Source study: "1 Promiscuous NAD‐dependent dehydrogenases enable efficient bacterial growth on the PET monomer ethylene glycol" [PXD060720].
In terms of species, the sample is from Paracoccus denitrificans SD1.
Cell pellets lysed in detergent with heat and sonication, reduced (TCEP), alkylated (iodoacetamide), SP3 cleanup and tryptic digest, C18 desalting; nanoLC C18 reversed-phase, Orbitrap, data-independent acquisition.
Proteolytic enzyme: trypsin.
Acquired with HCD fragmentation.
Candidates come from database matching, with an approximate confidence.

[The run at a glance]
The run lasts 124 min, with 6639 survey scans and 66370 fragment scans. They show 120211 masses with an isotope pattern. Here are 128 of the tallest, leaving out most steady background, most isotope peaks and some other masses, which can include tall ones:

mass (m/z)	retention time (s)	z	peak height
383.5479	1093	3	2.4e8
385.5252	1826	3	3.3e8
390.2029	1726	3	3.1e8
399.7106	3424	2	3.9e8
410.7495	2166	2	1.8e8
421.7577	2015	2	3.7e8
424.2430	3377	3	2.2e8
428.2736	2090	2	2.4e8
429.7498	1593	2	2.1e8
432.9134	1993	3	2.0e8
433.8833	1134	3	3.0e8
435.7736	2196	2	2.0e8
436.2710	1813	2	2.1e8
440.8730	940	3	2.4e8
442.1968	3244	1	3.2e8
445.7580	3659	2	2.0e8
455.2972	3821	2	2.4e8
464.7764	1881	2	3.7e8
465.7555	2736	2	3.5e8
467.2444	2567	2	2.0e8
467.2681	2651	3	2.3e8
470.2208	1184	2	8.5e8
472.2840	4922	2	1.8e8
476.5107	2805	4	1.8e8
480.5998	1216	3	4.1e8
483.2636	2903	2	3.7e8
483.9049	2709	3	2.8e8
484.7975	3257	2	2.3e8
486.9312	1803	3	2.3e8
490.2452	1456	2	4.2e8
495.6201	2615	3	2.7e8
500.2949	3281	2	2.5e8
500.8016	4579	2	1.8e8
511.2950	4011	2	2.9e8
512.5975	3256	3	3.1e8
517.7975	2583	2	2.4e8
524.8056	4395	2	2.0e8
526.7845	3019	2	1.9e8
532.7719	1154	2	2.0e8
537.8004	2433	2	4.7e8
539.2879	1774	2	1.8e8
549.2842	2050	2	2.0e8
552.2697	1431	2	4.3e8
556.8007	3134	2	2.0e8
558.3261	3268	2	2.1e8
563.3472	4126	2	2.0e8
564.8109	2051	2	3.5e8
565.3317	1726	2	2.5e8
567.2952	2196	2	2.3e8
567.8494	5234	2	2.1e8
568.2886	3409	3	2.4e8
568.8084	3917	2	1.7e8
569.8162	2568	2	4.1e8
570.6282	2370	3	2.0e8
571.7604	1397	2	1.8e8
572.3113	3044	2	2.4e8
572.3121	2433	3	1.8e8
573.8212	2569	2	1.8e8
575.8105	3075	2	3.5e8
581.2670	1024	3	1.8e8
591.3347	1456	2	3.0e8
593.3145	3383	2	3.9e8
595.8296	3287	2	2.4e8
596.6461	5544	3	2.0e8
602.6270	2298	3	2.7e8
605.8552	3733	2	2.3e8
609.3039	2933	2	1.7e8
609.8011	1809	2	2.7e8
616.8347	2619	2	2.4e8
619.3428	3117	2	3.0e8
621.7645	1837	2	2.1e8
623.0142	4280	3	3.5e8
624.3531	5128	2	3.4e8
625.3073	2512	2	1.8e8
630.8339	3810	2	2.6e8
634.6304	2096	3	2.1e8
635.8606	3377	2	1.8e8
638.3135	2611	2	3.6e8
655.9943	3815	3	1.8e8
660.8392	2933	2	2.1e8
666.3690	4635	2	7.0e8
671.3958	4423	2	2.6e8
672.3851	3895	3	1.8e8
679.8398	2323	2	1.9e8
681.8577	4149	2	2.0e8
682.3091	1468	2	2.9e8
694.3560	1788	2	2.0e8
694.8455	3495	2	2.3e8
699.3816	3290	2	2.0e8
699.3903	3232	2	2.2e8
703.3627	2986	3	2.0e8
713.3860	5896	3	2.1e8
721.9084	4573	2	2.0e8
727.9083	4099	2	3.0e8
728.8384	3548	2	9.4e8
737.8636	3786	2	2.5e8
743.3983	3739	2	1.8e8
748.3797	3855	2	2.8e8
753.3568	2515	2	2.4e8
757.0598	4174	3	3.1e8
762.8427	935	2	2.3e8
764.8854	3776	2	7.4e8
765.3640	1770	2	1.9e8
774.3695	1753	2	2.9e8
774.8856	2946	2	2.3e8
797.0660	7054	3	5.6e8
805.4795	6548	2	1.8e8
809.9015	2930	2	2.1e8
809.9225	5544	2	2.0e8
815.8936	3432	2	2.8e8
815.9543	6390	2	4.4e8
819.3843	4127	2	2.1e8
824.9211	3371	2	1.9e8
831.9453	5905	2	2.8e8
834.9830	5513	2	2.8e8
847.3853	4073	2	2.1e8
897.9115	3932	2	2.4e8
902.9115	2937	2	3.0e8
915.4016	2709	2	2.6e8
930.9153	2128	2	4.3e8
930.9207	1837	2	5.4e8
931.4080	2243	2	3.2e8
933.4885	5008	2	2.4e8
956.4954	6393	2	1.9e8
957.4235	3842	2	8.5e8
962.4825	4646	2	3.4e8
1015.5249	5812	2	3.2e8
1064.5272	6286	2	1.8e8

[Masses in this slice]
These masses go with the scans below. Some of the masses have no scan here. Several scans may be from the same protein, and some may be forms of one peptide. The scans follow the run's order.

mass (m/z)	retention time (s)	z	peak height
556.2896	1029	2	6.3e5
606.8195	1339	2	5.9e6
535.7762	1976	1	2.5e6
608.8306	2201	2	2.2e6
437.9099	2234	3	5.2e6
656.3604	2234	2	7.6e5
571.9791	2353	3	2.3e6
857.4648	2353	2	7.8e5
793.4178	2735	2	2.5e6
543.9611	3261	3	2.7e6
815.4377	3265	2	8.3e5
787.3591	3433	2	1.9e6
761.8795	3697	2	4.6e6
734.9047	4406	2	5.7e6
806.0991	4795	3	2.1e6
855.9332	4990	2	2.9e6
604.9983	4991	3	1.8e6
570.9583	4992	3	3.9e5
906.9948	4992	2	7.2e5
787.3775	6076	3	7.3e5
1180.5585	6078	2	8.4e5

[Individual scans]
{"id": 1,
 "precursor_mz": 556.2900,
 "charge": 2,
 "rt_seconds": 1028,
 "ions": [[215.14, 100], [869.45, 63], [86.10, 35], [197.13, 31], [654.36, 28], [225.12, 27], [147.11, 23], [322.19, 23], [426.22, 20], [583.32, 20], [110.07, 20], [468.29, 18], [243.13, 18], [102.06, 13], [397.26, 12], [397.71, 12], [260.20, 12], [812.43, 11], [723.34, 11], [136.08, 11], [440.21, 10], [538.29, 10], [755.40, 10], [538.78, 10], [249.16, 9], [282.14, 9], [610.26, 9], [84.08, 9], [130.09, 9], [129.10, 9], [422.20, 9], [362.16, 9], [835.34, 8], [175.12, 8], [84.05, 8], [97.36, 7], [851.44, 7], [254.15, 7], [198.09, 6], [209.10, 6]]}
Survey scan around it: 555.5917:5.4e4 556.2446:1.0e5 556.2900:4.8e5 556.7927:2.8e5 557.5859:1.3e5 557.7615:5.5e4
Best match: ELGGTADAHIK (0.99)
From: Translocation and assembly module TamB C-terminal domain-containing protein (Pden_2678, A1B5H1)
Ions assigned: 215.14 [a2] | 869.45 [y9] | 86.10 [immonium L/I] | 654.36 [y6] | 225.12 [b2-H2O] | 147.11 [y1] | 322.19 [internal AHI] | 426.22 [y9-H2O++] | 583.32 [y5] | 110.07 [immonium H] | 468.29 [y4] | 243.13 [b2] | 102.06 [a1] | 397.26 [y3] | 397.71 [y8-H2O++] | 260.20 [y2] | 812.43 [y8] | 440.21 [b5-H2O] | 755.40 [y7] | 282.14 [b3-H2O] | 84.08 [immonium K-NH3] | 130.09 [y1-NH3] | 129.10 [y1-H2O] | 84.05 [immonium E-H2O] | 851.44 [y9-H2O] | 209.10 [internal AH]

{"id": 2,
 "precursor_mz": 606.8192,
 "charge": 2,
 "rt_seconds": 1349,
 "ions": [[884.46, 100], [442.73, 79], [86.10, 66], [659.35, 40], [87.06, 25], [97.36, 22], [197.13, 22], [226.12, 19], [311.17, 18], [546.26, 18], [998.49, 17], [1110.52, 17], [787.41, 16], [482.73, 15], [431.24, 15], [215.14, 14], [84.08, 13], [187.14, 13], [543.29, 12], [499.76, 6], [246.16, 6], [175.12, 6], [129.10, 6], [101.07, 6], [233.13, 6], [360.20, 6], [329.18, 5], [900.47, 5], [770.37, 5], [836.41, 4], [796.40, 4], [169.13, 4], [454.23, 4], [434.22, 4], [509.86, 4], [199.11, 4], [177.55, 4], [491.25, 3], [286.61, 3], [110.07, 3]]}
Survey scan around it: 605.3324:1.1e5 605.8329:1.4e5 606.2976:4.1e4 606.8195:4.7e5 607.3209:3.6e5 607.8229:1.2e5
Best match: LTNPQLDAQGR (0.99)
From: Translocation and assembly module TamB C-terminal domain-containing protein (Pden_2678, A1B5H1)
Ions assigned: 884.46 [y8] | 442.73 [y8++] | 86.10 [immonium L/I] | 659.35 [y6] | 87.06 [immonium N] | 197.13 [b2-H2O] | 226.12 [internal PQ] | 311.17 [b3-H2O] | 546.26 [y5] | 998.49 [y9] | 787.41 [y7] | 431.24 [y4] | 215.14 [b2] | 187.14 [a2] | 499.76 [y9++] | 175.12 [y1] | 101.07 [immonium Q] | 360.20 [y3] | 329.18 [b3] | 836.41 [b8-NH3] | 454.23 [internal PQLD] | 491.25 [y9-NH3++]

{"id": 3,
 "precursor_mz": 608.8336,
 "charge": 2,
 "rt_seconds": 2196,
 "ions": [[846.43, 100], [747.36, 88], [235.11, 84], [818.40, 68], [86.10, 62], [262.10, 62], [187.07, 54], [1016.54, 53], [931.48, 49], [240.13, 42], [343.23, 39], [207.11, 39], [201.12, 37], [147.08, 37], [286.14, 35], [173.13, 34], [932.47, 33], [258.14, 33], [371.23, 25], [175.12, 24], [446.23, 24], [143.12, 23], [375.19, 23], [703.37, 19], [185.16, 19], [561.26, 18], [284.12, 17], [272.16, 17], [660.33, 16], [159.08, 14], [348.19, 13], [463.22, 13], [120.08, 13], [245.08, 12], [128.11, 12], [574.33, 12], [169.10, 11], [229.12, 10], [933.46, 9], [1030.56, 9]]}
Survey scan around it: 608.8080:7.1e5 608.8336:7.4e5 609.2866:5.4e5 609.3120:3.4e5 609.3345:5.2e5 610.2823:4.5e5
Best match: VTGIVSVDAAER (0.90)
From: Translocation and assembly module TamB C-terminal domain-containing protein (Pden_2678, A1B5H1)
Ions assigned: 846.43 [y8] | 747.36 [y7] | 86.10 [immonium L/I] | 1016.54 [y10] | 240.13 [b3-H2O] | 343.23 [a4] | 201.12 [b2] | 173.13 [a2] | 258.14 [b3] | 371.23 [b4] | 175.12 [y1] | 446.23 [y4] | 561.26 [y5] | 272.16 [internal TGI] | 660.33 [y6] | 159.08 [internal TG]
Probable second peptide in the scan: GEVIDENALTR, 2+, precursor 608.81. Ions: 187.07 [b2] | 286.14 [b3] | 574.33 [y5] | 703.37 [y6] | 818.40 [y7] | 931.48 [y8]

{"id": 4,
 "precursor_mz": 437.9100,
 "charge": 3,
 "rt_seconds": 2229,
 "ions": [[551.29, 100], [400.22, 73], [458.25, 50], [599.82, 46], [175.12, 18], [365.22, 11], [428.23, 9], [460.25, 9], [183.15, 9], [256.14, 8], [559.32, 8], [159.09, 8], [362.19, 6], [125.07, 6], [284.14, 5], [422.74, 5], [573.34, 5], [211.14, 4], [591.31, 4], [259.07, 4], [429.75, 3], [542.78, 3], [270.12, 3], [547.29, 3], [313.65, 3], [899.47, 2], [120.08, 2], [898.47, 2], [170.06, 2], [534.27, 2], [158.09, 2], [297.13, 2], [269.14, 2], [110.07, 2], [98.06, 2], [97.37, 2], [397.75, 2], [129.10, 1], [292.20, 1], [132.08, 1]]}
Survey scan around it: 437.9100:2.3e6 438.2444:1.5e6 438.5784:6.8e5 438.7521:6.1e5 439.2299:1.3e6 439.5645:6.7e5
Best match: LPWADRPTTVR (0.99)
From: Translocation and assembly module TamB C-terminal domain-containing protein (Pden_2678, A1B5H1)
Ions assigned: 551.29 [y9++] | 400.22 [y10+++] | 458.25 [y8++] | 599.82 [y10++] | 175.12 [y1] | 365.22 [y6++] | 183.15 [a2] | 256.14 [internal PW-CO] | 159.09 [immonium W] | 284.14 [internal PW] | 422.74 [y7++] | 573.34 [y5] | 211.14 [b2] | 591.31 [y10-NH3++] | 542.78 [y9-NH3++] | 899.47 [y8-NH3 M+1] | 898.47 [y8-NH3] | 158.09 [y1-NH3]

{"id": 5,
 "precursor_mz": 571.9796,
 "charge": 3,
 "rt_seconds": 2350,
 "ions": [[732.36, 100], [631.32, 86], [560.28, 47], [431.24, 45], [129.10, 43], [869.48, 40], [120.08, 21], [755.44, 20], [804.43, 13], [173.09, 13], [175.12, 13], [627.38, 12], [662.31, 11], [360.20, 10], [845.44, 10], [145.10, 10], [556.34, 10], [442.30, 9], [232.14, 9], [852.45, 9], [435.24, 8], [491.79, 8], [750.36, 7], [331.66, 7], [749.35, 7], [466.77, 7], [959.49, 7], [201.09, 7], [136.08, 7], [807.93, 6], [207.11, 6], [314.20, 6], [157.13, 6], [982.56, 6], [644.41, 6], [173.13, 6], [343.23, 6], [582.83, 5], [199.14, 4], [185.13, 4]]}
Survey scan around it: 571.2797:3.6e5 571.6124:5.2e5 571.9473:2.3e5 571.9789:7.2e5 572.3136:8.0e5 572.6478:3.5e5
Best match: KLTVNAQNLTAEAQGR (0.99)
From: Translocation and assembly module TamB C-terminal domain-containing protein (Pden_2678, A1B5H1)
Ions assigned: 732.36 [y7] | 631.32 [y6] | 560.28 [y5] | 431.24 [y4] | 869.48 [b8] | 755.44 [b7] | 173.09 [internal TA] | 175.12 [y1] | 627.38 [b6] | 360.20 [y3] | 845.44 [y8] | 145.10 [internal TA-CO] | 556.34 [b5] | 442.30 [b4] | 232.14 [y2] | 852.45 [b8-NH3] | 435.24 [b8++] | 491.79 [b9++] | 959.49 [y9] | 201.09 [internal AE] | 314.20 [b6++] | 982.56 [b9] | 343.23 [b3]

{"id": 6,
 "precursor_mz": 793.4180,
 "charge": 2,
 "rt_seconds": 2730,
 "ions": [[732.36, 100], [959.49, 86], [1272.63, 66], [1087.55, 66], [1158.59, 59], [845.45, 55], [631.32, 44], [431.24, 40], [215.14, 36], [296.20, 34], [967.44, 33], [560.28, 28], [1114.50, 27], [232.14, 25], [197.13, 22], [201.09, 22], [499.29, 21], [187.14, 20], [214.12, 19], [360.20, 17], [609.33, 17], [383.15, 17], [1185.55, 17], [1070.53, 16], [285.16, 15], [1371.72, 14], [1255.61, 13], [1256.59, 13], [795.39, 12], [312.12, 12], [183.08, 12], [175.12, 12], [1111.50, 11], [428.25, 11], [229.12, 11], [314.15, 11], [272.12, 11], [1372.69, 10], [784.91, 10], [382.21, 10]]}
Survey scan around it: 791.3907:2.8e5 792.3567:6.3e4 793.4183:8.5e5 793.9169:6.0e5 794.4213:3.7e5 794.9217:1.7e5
Against scan 5, this peptide measures about 128.10 Da lighter. The peaks in common include scan 5's y2, y3, y4, y5, y6, y7, y8 and y9. Moved by the same mass: that scan's b3 to 215.14 (b2 here), b5 to 428.25 (b4 here), b6 to 499.29 (b5 here).
Best match: LTVNAQNLTAEAQGR (0.99)
From: Translocation and assembly module TamB C-terminal domain-containing protein (Pden_2678, A1B5H1)
Ions assigned: 732.36 [y7] | 959.49 [y9] | 1272.63 [y12] | 1087.55 [y10] | 1158.59 [y11] | 845.45 [y8] | 631.32 [y6] | 431.24 [y4] | 215.14 [b2] | 296.20 [b3-H2O] | 560.28 [y5] | 232.14 [y2] | 197.13 [b2-H2O] | 201.09 [internal AE] | 499.29 [b5] | 187.14 [a2] | 214.12 [internal VN] | 360.20 [y3] | 1070.53 [y10-NH3] | 285.16 [internal VNA] | 1255.61 [y12-NH3] | 183.08 [internal AE-H2O] | 175.12 [y1] | 428.25 [b4] | 314.15 [internal NAQ] | 272.12 [internal AEA] | 784.91 [p-NH3++]

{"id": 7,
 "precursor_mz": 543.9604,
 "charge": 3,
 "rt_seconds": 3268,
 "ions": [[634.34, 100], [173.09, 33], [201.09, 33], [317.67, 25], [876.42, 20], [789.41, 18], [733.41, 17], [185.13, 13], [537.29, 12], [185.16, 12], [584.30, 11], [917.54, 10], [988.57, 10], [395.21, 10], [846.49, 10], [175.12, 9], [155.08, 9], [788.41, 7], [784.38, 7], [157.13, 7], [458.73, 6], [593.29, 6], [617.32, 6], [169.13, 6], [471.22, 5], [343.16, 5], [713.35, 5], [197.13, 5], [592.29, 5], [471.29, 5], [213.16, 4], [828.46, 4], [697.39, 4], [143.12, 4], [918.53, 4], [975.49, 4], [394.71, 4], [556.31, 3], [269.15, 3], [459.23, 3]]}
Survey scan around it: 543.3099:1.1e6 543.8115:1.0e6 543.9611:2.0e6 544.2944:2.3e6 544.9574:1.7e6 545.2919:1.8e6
Best match: AELGGDVAALVPPQHR (0.99)
From: Translocation and assembly module TamB C-terminal domain-containing protein (Pden_2678, A1B5H1)
Ions assigned: 634.34 [y5] | 173.09 [a2] | 201.09 [b2] | 317.67 [y5++] | 733.41 [y6] | 185.13 [internal AL] | 537.29 [y4] | 185.16 [internal LV-CO] | 917.54 [y8] | 988.57 [y9] | 846.49 [y7] | 175.12 [y1] | 784.38 [b9] | 157.13 [internal AL-CO] | 617.32 [y5-NH3] | 169.13 [internal VP-CO] | 343.16 [internal LGGD] | 713.35 [b8] | 197.13 [internal VP] | 213.16 [internal LV] | 269.15 [y4++]

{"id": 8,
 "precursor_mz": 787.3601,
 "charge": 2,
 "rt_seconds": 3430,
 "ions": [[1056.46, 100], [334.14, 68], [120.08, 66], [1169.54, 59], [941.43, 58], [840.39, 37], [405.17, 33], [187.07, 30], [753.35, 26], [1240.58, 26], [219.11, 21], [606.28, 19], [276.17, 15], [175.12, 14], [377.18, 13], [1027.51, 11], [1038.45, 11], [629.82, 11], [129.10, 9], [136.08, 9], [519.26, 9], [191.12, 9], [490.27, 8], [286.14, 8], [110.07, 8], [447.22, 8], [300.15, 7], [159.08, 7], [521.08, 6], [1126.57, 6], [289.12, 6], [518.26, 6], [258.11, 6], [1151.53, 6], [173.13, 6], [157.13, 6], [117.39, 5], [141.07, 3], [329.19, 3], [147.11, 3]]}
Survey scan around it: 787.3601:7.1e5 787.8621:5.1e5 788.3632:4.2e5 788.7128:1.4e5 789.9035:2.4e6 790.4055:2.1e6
Best match: GEFALDTSFSNETR (0.99)
From: Translocation and assembly module TamB C-terminal domain-containing protein (Pden_2678, A1B5H1)
Ions assigned: 1056.46 [y9] | 334.14 [b3] | 120.08 [immonium F] | 1169.54 [y10] | 941.43 [y8] | 840.39 [y7] | 405.17 [b4] | 187.07 [b2] | 753.35 [y6] | 1240.58 [y11] | 219.11 [internal FA] | 606.28 [y5] | 276.17 [y2] | 175.12 [y1] | 377.18 [a4] | 1038.45 [y9-H2O] | 519.26 [y4] | 191.12 [internal FA-CO] | 490.27 [a5] | 447.22 [internal FALD] | 300.15 [internal ALD] | 159.08 [a2] | 518.26 [b5] | 1151.53 [y10-H2O]

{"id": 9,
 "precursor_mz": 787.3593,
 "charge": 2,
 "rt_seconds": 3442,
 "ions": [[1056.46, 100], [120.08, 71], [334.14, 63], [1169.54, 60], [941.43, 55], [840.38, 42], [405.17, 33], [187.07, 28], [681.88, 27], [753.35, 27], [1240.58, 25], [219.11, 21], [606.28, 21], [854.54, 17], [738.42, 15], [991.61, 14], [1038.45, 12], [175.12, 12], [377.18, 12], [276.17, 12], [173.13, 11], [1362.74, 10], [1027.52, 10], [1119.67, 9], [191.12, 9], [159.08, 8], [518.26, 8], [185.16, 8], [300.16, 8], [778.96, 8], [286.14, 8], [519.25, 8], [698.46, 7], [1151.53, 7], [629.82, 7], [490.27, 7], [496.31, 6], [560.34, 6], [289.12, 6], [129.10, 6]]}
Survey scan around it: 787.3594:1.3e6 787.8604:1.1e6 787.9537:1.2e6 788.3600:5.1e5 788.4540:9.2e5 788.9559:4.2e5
Same precursor as scan 8 and at about the same time. The peaks in common include scan 8's y4, y5, y6, y7, y8, y9, y10 and y11.
Best match: GEFALDTSFSNETR (0.99)
From: Translocation and assembly module TamB C-terminal domain-containing protein (Pden_2678, A1B5H1)
Ions assigned: 1056.46 [y9] | 120.08 [immonium F] | 334.14 [b3] | 1169.54 [y10] | 941.43 [y8] | 840.38 [y7] | 405.17 [b4] | 187.07 [b2] | 753.35 [y6] | 1240.58 [y11] | 219.11 [internal FA] | 606.28 [y5] | 1038.45 [y9-H2O] | 175.12 [y1] | 377.18 [a4] | 276.17 [y2] | 191.12 [internal FA-CO] | 159.08 [a2] | 518.26 [b5] | 300.16 [internal ALD] | 519.25 [y4] | 1151.53 [y10-H2O] | 490.27 [a5]
Probable second peptide in the scan: VLGGEGAHGVLILSPR, 2+, precursor 787.95. Ions: 698.46 [y6] | 854.54 [y8] | 991.61 [y9] | 1119.67 [y11] | 1362.74 [y14]

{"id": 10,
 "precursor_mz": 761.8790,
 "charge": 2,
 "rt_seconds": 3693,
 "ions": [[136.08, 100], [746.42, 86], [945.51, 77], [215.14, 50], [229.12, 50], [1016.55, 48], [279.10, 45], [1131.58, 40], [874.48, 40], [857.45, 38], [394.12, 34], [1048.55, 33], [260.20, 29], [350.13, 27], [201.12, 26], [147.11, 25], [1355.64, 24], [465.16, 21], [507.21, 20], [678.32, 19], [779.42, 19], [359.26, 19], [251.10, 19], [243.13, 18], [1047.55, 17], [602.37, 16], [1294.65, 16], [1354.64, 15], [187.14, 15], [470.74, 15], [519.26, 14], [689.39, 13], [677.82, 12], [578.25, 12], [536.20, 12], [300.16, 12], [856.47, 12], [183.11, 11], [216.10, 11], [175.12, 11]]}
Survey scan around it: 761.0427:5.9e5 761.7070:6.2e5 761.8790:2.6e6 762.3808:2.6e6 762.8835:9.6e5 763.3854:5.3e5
Best match: LDYDAAQGSGWVLK (0.99)
From: Translocation and assembly module TamB C-terminal domain-containing protein (Pden_2678, A1B5H1)
Ions assigned: 136.08 [immonium Y] | 746.42 [y7] | 945.51 [y9] | 229.12 [b2] | 1016.55 [y10] | 279.10 [internal DY] | 1131.58 [y11] | 874.48 [y8] | 857.45 [y8-NH3] | 394.12 [internal DYD] | 260.20 [y2] | 350.13 [internal YDA] | 201.12 [a2] | 147.11 [y1] | 465.16 [internal DYDA] | 507.21 [b4] | 359.26 [y3] | 251.10 [internal DY-CO] | 602.37 [y5] | 1294.65 [y12] | 689.39 [y6] | 578.25 [b5] | 856.47 [y8-H2O]

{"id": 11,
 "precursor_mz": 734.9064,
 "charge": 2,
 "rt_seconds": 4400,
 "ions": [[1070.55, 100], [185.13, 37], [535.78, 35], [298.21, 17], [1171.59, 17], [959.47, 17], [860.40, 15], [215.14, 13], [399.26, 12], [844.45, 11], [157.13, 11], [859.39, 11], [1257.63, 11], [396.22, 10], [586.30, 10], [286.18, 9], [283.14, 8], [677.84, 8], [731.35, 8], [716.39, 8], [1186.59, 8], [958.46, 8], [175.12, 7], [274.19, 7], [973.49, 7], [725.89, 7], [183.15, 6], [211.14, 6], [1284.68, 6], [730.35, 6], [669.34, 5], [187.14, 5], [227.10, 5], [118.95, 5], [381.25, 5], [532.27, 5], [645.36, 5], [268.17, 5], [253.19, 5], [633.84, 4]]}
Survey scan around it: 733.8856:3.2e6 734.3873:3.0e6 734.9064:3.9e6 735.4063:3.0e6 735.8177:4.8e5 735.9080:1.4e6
Best match: IALTPEQALEEVR (0.99)
From: Translocation and assembly module TamB C-terminal domain-containing protein (Pden_2678, A1B5H1)
Ions assigned: 1070.55 [y9] | 185.13 [b2] | 535.78 [y9++] | 298.21 [b3] | 1171.59 [y10] | 215.14 [internal LT] | 399.26 [b4] | 844.45 [y7] | 157.13 [a2] | 586.30 [y10++] | 286.18 [internal ALT] | 716.39 [y6] | 175.12 [y1] | 274.19 [y2] | 973.49 [y8] | 1284.68 [y11] | 187.14 [internal LT-CO] | 227.10 [internal PE] | 381.25 [b4-H2O] | 532.27 [y4] | 645.36 [y5] | 268.17 [internal ALT-H2O] | 633.84 [y11-H2O++]
Probable second peptide in the scan: LPANLVEGFYSTR, 2+, precursor 733.88. Ions: 211.14 [b2] | 396.22 [b4] | 730.35 [y6] | 859.39 [y7] | 958.46 [y8]

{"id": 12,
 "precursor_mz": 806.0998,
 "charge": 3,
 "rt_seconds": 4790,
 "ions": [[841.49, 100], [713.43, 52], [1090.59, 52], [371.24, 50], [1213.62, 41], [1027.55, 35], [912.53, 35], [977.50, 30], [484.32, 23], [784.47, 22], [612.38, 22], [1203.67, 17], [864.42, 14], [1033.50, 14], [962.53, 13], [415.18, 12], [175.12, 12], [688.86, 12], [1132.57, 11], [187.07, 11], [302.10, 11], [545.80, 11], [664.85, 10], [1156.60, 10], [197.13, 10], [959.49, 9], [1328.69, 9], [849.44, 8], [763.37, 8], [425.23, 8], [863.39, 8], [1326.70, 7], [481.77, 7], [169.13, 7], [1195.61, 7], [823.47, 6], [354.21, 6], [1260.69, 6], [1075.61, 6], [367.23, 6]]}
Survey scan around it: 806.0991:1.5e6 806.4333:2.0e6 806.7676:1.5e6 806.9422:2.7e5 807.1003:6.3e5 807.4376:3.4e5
Best match: GAPESAHLTLLLGEDAGATQLPVR (0.99)
From: Translocation and assembly module TamB C-terminal domain-containing protein (Pden_2678, A1B5H1)
Ions assigned: 841.49 [y8] | 713.43 [y6] | 1090.59 [b11] | 371.24 [y3] | 1213.62 [y12] | 1027.55 [y10] | 912.53 [y9] | 977.50 [b10] | 484.32 [y4] | 784.47 [y7] | 612.38 [y5] | 1203.67 [b12] | 864.42 [b9] | 415.18 [internal LGED] | 175.12 [y1] | 187.07 [internal GE] | 302.10 [internal GED] | 545.80 [b11++] | 1156.60 [y11] | 197.13 [internal PV] | 959.49 [b10-H2O] | 763.37 [b8] | 1326.70 [y13] | 169.13 [internal PV-CO] | 1195.61 [y12-H2O] | 823.47 [y8-H2O] | 354.21 [y3-NH3] | 1260.69 [b13]

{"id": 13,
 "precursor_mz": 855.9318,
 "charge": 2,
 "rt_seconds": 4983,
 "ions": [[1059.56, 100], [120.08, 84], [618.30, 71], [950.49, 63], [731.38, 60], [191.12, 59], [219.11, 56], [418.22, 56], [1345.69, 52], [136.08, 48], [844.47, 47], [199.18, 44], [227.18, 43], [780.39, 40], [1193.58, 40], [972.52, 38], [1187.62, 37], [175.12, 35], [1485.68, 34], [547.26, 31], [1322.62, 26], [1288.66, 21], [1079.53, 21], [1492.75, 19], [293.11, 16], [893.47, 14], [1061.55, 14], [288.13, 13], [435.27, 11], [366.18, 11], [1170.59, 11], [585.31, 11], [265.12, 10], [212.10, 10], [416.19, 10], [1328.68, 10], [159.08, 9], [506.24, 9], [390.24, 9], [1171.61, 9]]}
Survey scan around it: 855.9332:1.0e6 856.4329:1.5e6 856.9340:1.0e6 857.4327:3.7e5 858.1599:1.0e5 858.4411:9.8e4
Best match: AFFGTQSQLLAEGWR (0.99)
From: Translocation and assembly module TamB C-terminal domain-containing protein (Pden_2678, A1B5H1)
Ions assigned: 1059.56 [y9] | 120.08 [immonium F] | 618.30 [y5] | 731.38 [y6] | 191.12 [a2] | 219.11 [b2] | 418.22 [y3] | 1345.69 [y12] | 844.47 [y7] | 972.52 [y8] | 1187.62 [y10] | 175.12 [y1] | 547.26 [y4] | 1288.66 [y11] | 1492.75 [y13] | 366.18 [b3] | 1170.59 [y10-NH3] | 585.31 [y10-H2O++] | 159.08 [internal GT] | 506.24 [b5-H2O]
Probable second peptide in the scan: LLYENEGLTEDLFR, 2+, precursor 856.43. Ions: 227.18 [b2] | 390.24 [b3] | 435.27 [y3] | 780.39 [y6] | 893.47 [y7] | 950.49 [y8] | 1079.53 [y9] | 1193.58 [y10] | 1322.62 [y11] | 1485.68 [y12]

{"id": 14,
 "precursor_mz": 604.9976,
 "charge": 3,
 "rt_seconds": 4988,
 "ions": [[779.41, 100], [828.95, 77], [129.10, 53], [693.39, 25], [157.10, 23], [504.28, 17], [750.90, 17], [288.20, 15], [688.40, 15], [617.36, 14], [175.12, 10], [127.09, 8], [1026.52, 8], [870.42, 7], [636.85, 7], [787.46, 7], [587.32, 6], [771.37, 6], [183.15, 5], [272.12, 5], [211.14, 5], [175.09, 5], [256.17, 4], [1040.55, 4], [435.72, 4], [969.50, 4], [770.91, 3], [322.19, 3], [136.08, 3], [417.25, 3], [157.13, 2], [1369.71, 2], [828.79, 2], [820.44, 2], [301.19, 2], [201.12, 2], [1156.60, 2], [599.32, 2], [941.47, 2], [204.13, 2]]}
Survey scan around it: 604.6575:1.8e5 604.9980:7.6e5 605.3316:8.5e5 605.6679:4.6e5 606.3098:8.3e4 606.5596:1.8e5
Best match: GVVGDIVRDDVALSELR (0.99)
From: Translocation and assembly module TamB C-terminal domain-containing protein (Pden_2678, A1B5H1)
Ions assigned: 779.41 [y14++] | 828.95 [y15++] | 129.10 [a2] | 693.39 [y12++] | 157.10 [b2] | 504.28 [y4] | 750.90 [y13++] | 288.20 [y2] | 688.40 [y6] | 617.36 [y5] | 175.12 [y1] | 1026.52 [b10] | 636.85 [y11++] | 787.46 [y7] | 587.32 [y10++] | 272.12 [internal VGD] | 256.17 [b3] | 770.91 [y14-NH3++] | 417.25 [y3] | 820.44 [y15-NH3++] | 201.12 [internal LS] | 1156.60 [y10-NH3] | 599.32 [p-NH3+++]

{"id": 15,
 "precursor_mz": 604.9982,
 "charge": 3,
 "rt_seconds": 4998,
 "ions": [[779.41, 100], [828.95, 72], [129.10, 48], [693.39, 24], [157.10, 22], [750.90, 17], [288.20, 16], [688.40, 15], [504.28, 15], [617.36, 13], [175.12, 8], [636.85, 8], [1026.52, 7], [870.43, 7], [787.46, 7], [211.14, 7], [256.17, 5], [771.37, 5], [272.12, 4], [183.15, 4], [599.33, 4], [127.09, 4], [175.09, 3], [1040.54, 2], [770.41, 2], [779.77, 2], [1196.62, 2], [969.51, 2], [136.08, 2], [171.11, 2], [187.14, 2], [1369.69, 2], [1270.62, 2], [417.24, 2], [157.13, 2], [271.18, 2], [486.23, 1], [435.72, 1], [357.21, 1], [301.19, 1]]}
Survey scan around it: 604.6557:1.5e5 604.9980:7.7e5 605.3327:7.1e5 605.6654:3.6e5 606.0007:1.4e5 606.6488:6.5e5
Same precursor as scan 14 and at about the same time. Recurring here: that scan's y5, y6, y7, y11++, y12++, y13++, y14++ and y15++.
Best match: GVVGDIVRDDVALSELR (0.99)
From: Translocation and assembly module TamB C-terminal domain-containing protein (Pden_2678, A1B5H1)
Ions assigned: 779.41 [y14++] | 828.95 [y15++] | 129.10 [a2] | 693.39 [y12++] | 157.10 [b2] | 750.90 [y13++] | 288.20 [y2] | 688.40 [y6] | 504.28 [y4] | 617.36 [y5] | 175.12 [y1] | 636.85 [y11++] | 1026.52 [b10] | 787.46 [y7] | 256.17 [b3] | 272.12 [internal VGD] | 599.33 [p-NH3+++] | 770.41 [y14-H2O++] | 1196.62 [b12] | 171.11 [internal VA] | 417.24 [y3] | 271.18 [y2-NH3] | 486.23 [internal VRDD]

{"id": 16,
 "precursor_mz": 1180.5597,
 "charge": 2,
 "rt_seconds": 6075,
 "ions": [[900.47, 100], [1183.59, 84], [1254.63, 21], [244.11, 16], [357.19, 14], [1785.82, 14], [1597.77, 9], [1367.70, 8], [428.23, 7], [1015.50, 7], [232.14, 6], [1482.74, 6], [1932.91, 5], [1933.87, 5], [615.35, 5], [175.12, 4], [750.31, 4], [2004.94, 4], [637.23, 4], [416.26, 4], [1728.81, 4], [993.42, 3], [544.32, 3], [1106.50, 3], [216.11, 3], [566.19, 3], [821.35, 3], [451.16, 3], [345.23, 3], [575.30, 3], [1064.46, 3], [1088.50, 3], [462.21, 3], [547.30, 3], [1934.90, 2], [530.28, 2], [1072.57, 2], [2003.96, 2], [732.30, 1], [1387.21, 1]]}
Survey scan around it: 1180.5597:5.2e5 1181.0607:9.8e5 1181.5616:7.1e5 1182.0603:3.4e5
Best match: GWIAFGMDDLAPADPGMAQALGR (0.99)
From: Translocation and assembly module TamB C-terminal domain-containing protein (Pden_2678, A1B5H1)
Ions assigned: 900.47 [y9] | 1183.59 [y12] | 1254.63 [y13] | 244.11 [b2] | 357.19 [b3] | 1785.82 [y18] | 1597.77 [y16] | 1367.70 [y14] | 428.23 [b4] | 1015.50 [y10] | 232.14 [y2] | 1482.74 [y15] | 615.35 [y6] | 175.12 [y1] | 416.26 [y4] | 1728.81 [y17] | 993.42 [b9] | 544.32 [y5] | 1106.50 [b10] | 216.11 [a2] | 451.16 [internal FGMD] | 345.23 [y3] | 575.30 [b5] | 1088.50 [b10-H2O] | 547.30 [a5]

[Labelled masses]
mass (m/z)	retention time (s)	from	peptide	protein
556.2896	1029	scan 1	ELGGTADAHIK	Translocation and assembly module TamB C-terminal domain-containing protein (A1B5H1)
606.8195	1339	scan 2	LTNPQLDAQGR	Translocation and assembly module TamB C-terminal domain-containing protein (A1B5H1)
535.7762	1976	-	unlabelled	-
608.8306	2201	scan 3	VTGIVSVDAAER	Translocation and assembly module TamB C-terminal domain-containing protein (A1B5H1)
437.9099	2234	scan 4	LPWADRPTTVR	Translocation and assembly module TamB C-terminal domain-containing protein (A1B5H1)
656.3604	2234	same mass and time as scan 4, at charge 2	LPWADRPTTVR	Translocation and assembly module TamB C-terminal domain-containing protein (A1B5H1)
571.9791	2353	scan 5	KLTVNAQNLTAEAQGR	Translocation and assembly module TamB C-terminal domain-containing protein (A1B5H1)
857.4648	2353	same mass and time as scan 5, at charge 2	KLTVNAQNLTAEAQGR	Translocation and assembly module TamB C-terminal domain-containing protein (A1B5H1)
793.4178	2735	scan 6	LTVNAQNLTAEAQGR	Translocation and assembly module TamB C-terminal domain-containing protein (A1B5H1)
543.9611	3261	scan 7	AELGGDVAALVPPQHR	Translocation and assembly module TamB C-terminal domain-containing protein (A1B5H1)
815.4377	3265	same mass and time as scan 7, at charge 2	AELGGDVAALVPPQHR	Translocation and assembly module TamB C-terminal domain-containing protein (A1B5H1)
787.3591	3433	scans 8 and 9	GEFALDTSFSNETR	Translocation and assembly module TamB C-terminal domain-containing protein (A1B5H1)
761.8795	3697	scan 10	LDYDAAQGSGWVLK	Translocation and assembly module TamB C-terminal domain-containing protein (A1B5H1)
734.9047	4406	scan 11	IALTPEQALEEVR	Translocation and assembly module TamB C-terminal domain-containing protein (A1B5H1)
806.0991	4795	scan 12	GAPESAHLTLLLGEDAGATQLPVR	Translocation and assembly module TamB C-terminal domain-containing protein (A1B5H1)
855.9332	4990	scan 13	AFFGTQSQLLAEGWR	Translocation and assembly module TamB C-terminal domain-containing protein (A1B5H1)
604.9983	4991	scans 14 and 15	GVVGDIVRDDVALSELR	Translocation and assembly module TamB C-terminal domain-containing protein (A1B5H1)
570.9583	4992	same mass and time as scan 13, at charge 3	AFFGTQSQLLAEGWR	Translocation and assembly module TamB C-terminal domain-containing protein (A1B5H1)
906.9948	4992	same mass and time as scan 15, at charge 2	GVVGDIVRDDVALSELR	Translocation and assembly module TamB C-terminal domain-containing protein (A1B5H1)
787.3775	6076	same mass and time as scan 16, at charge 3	GWIAFGMDDLAPADPGMAQALGR	Translocation and assembly module TamB C-terminal domain-containing protein (A1B5H1)
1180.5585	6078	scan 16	GWIAFGMDDLAPADPGMAQALGR	Translocation and assembly module TamB C-terminal domain-containing protein (A1B5H1)

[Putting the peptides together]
- Scans 1, 2, 3, 4, 5, 6, 7, 8, 9, 10, 11, 12, 13, 14, 15 and 16: 14 peptides of Translocation and assembly module TamB C-terminal domain-containing protein (Pden_2678, A1B5H1). These scans cover residues 193-206, 261-272, 282-312, 342-376, 382-412, 419-454, 520-530, 583-598 and 685-695 of its 1501 residues.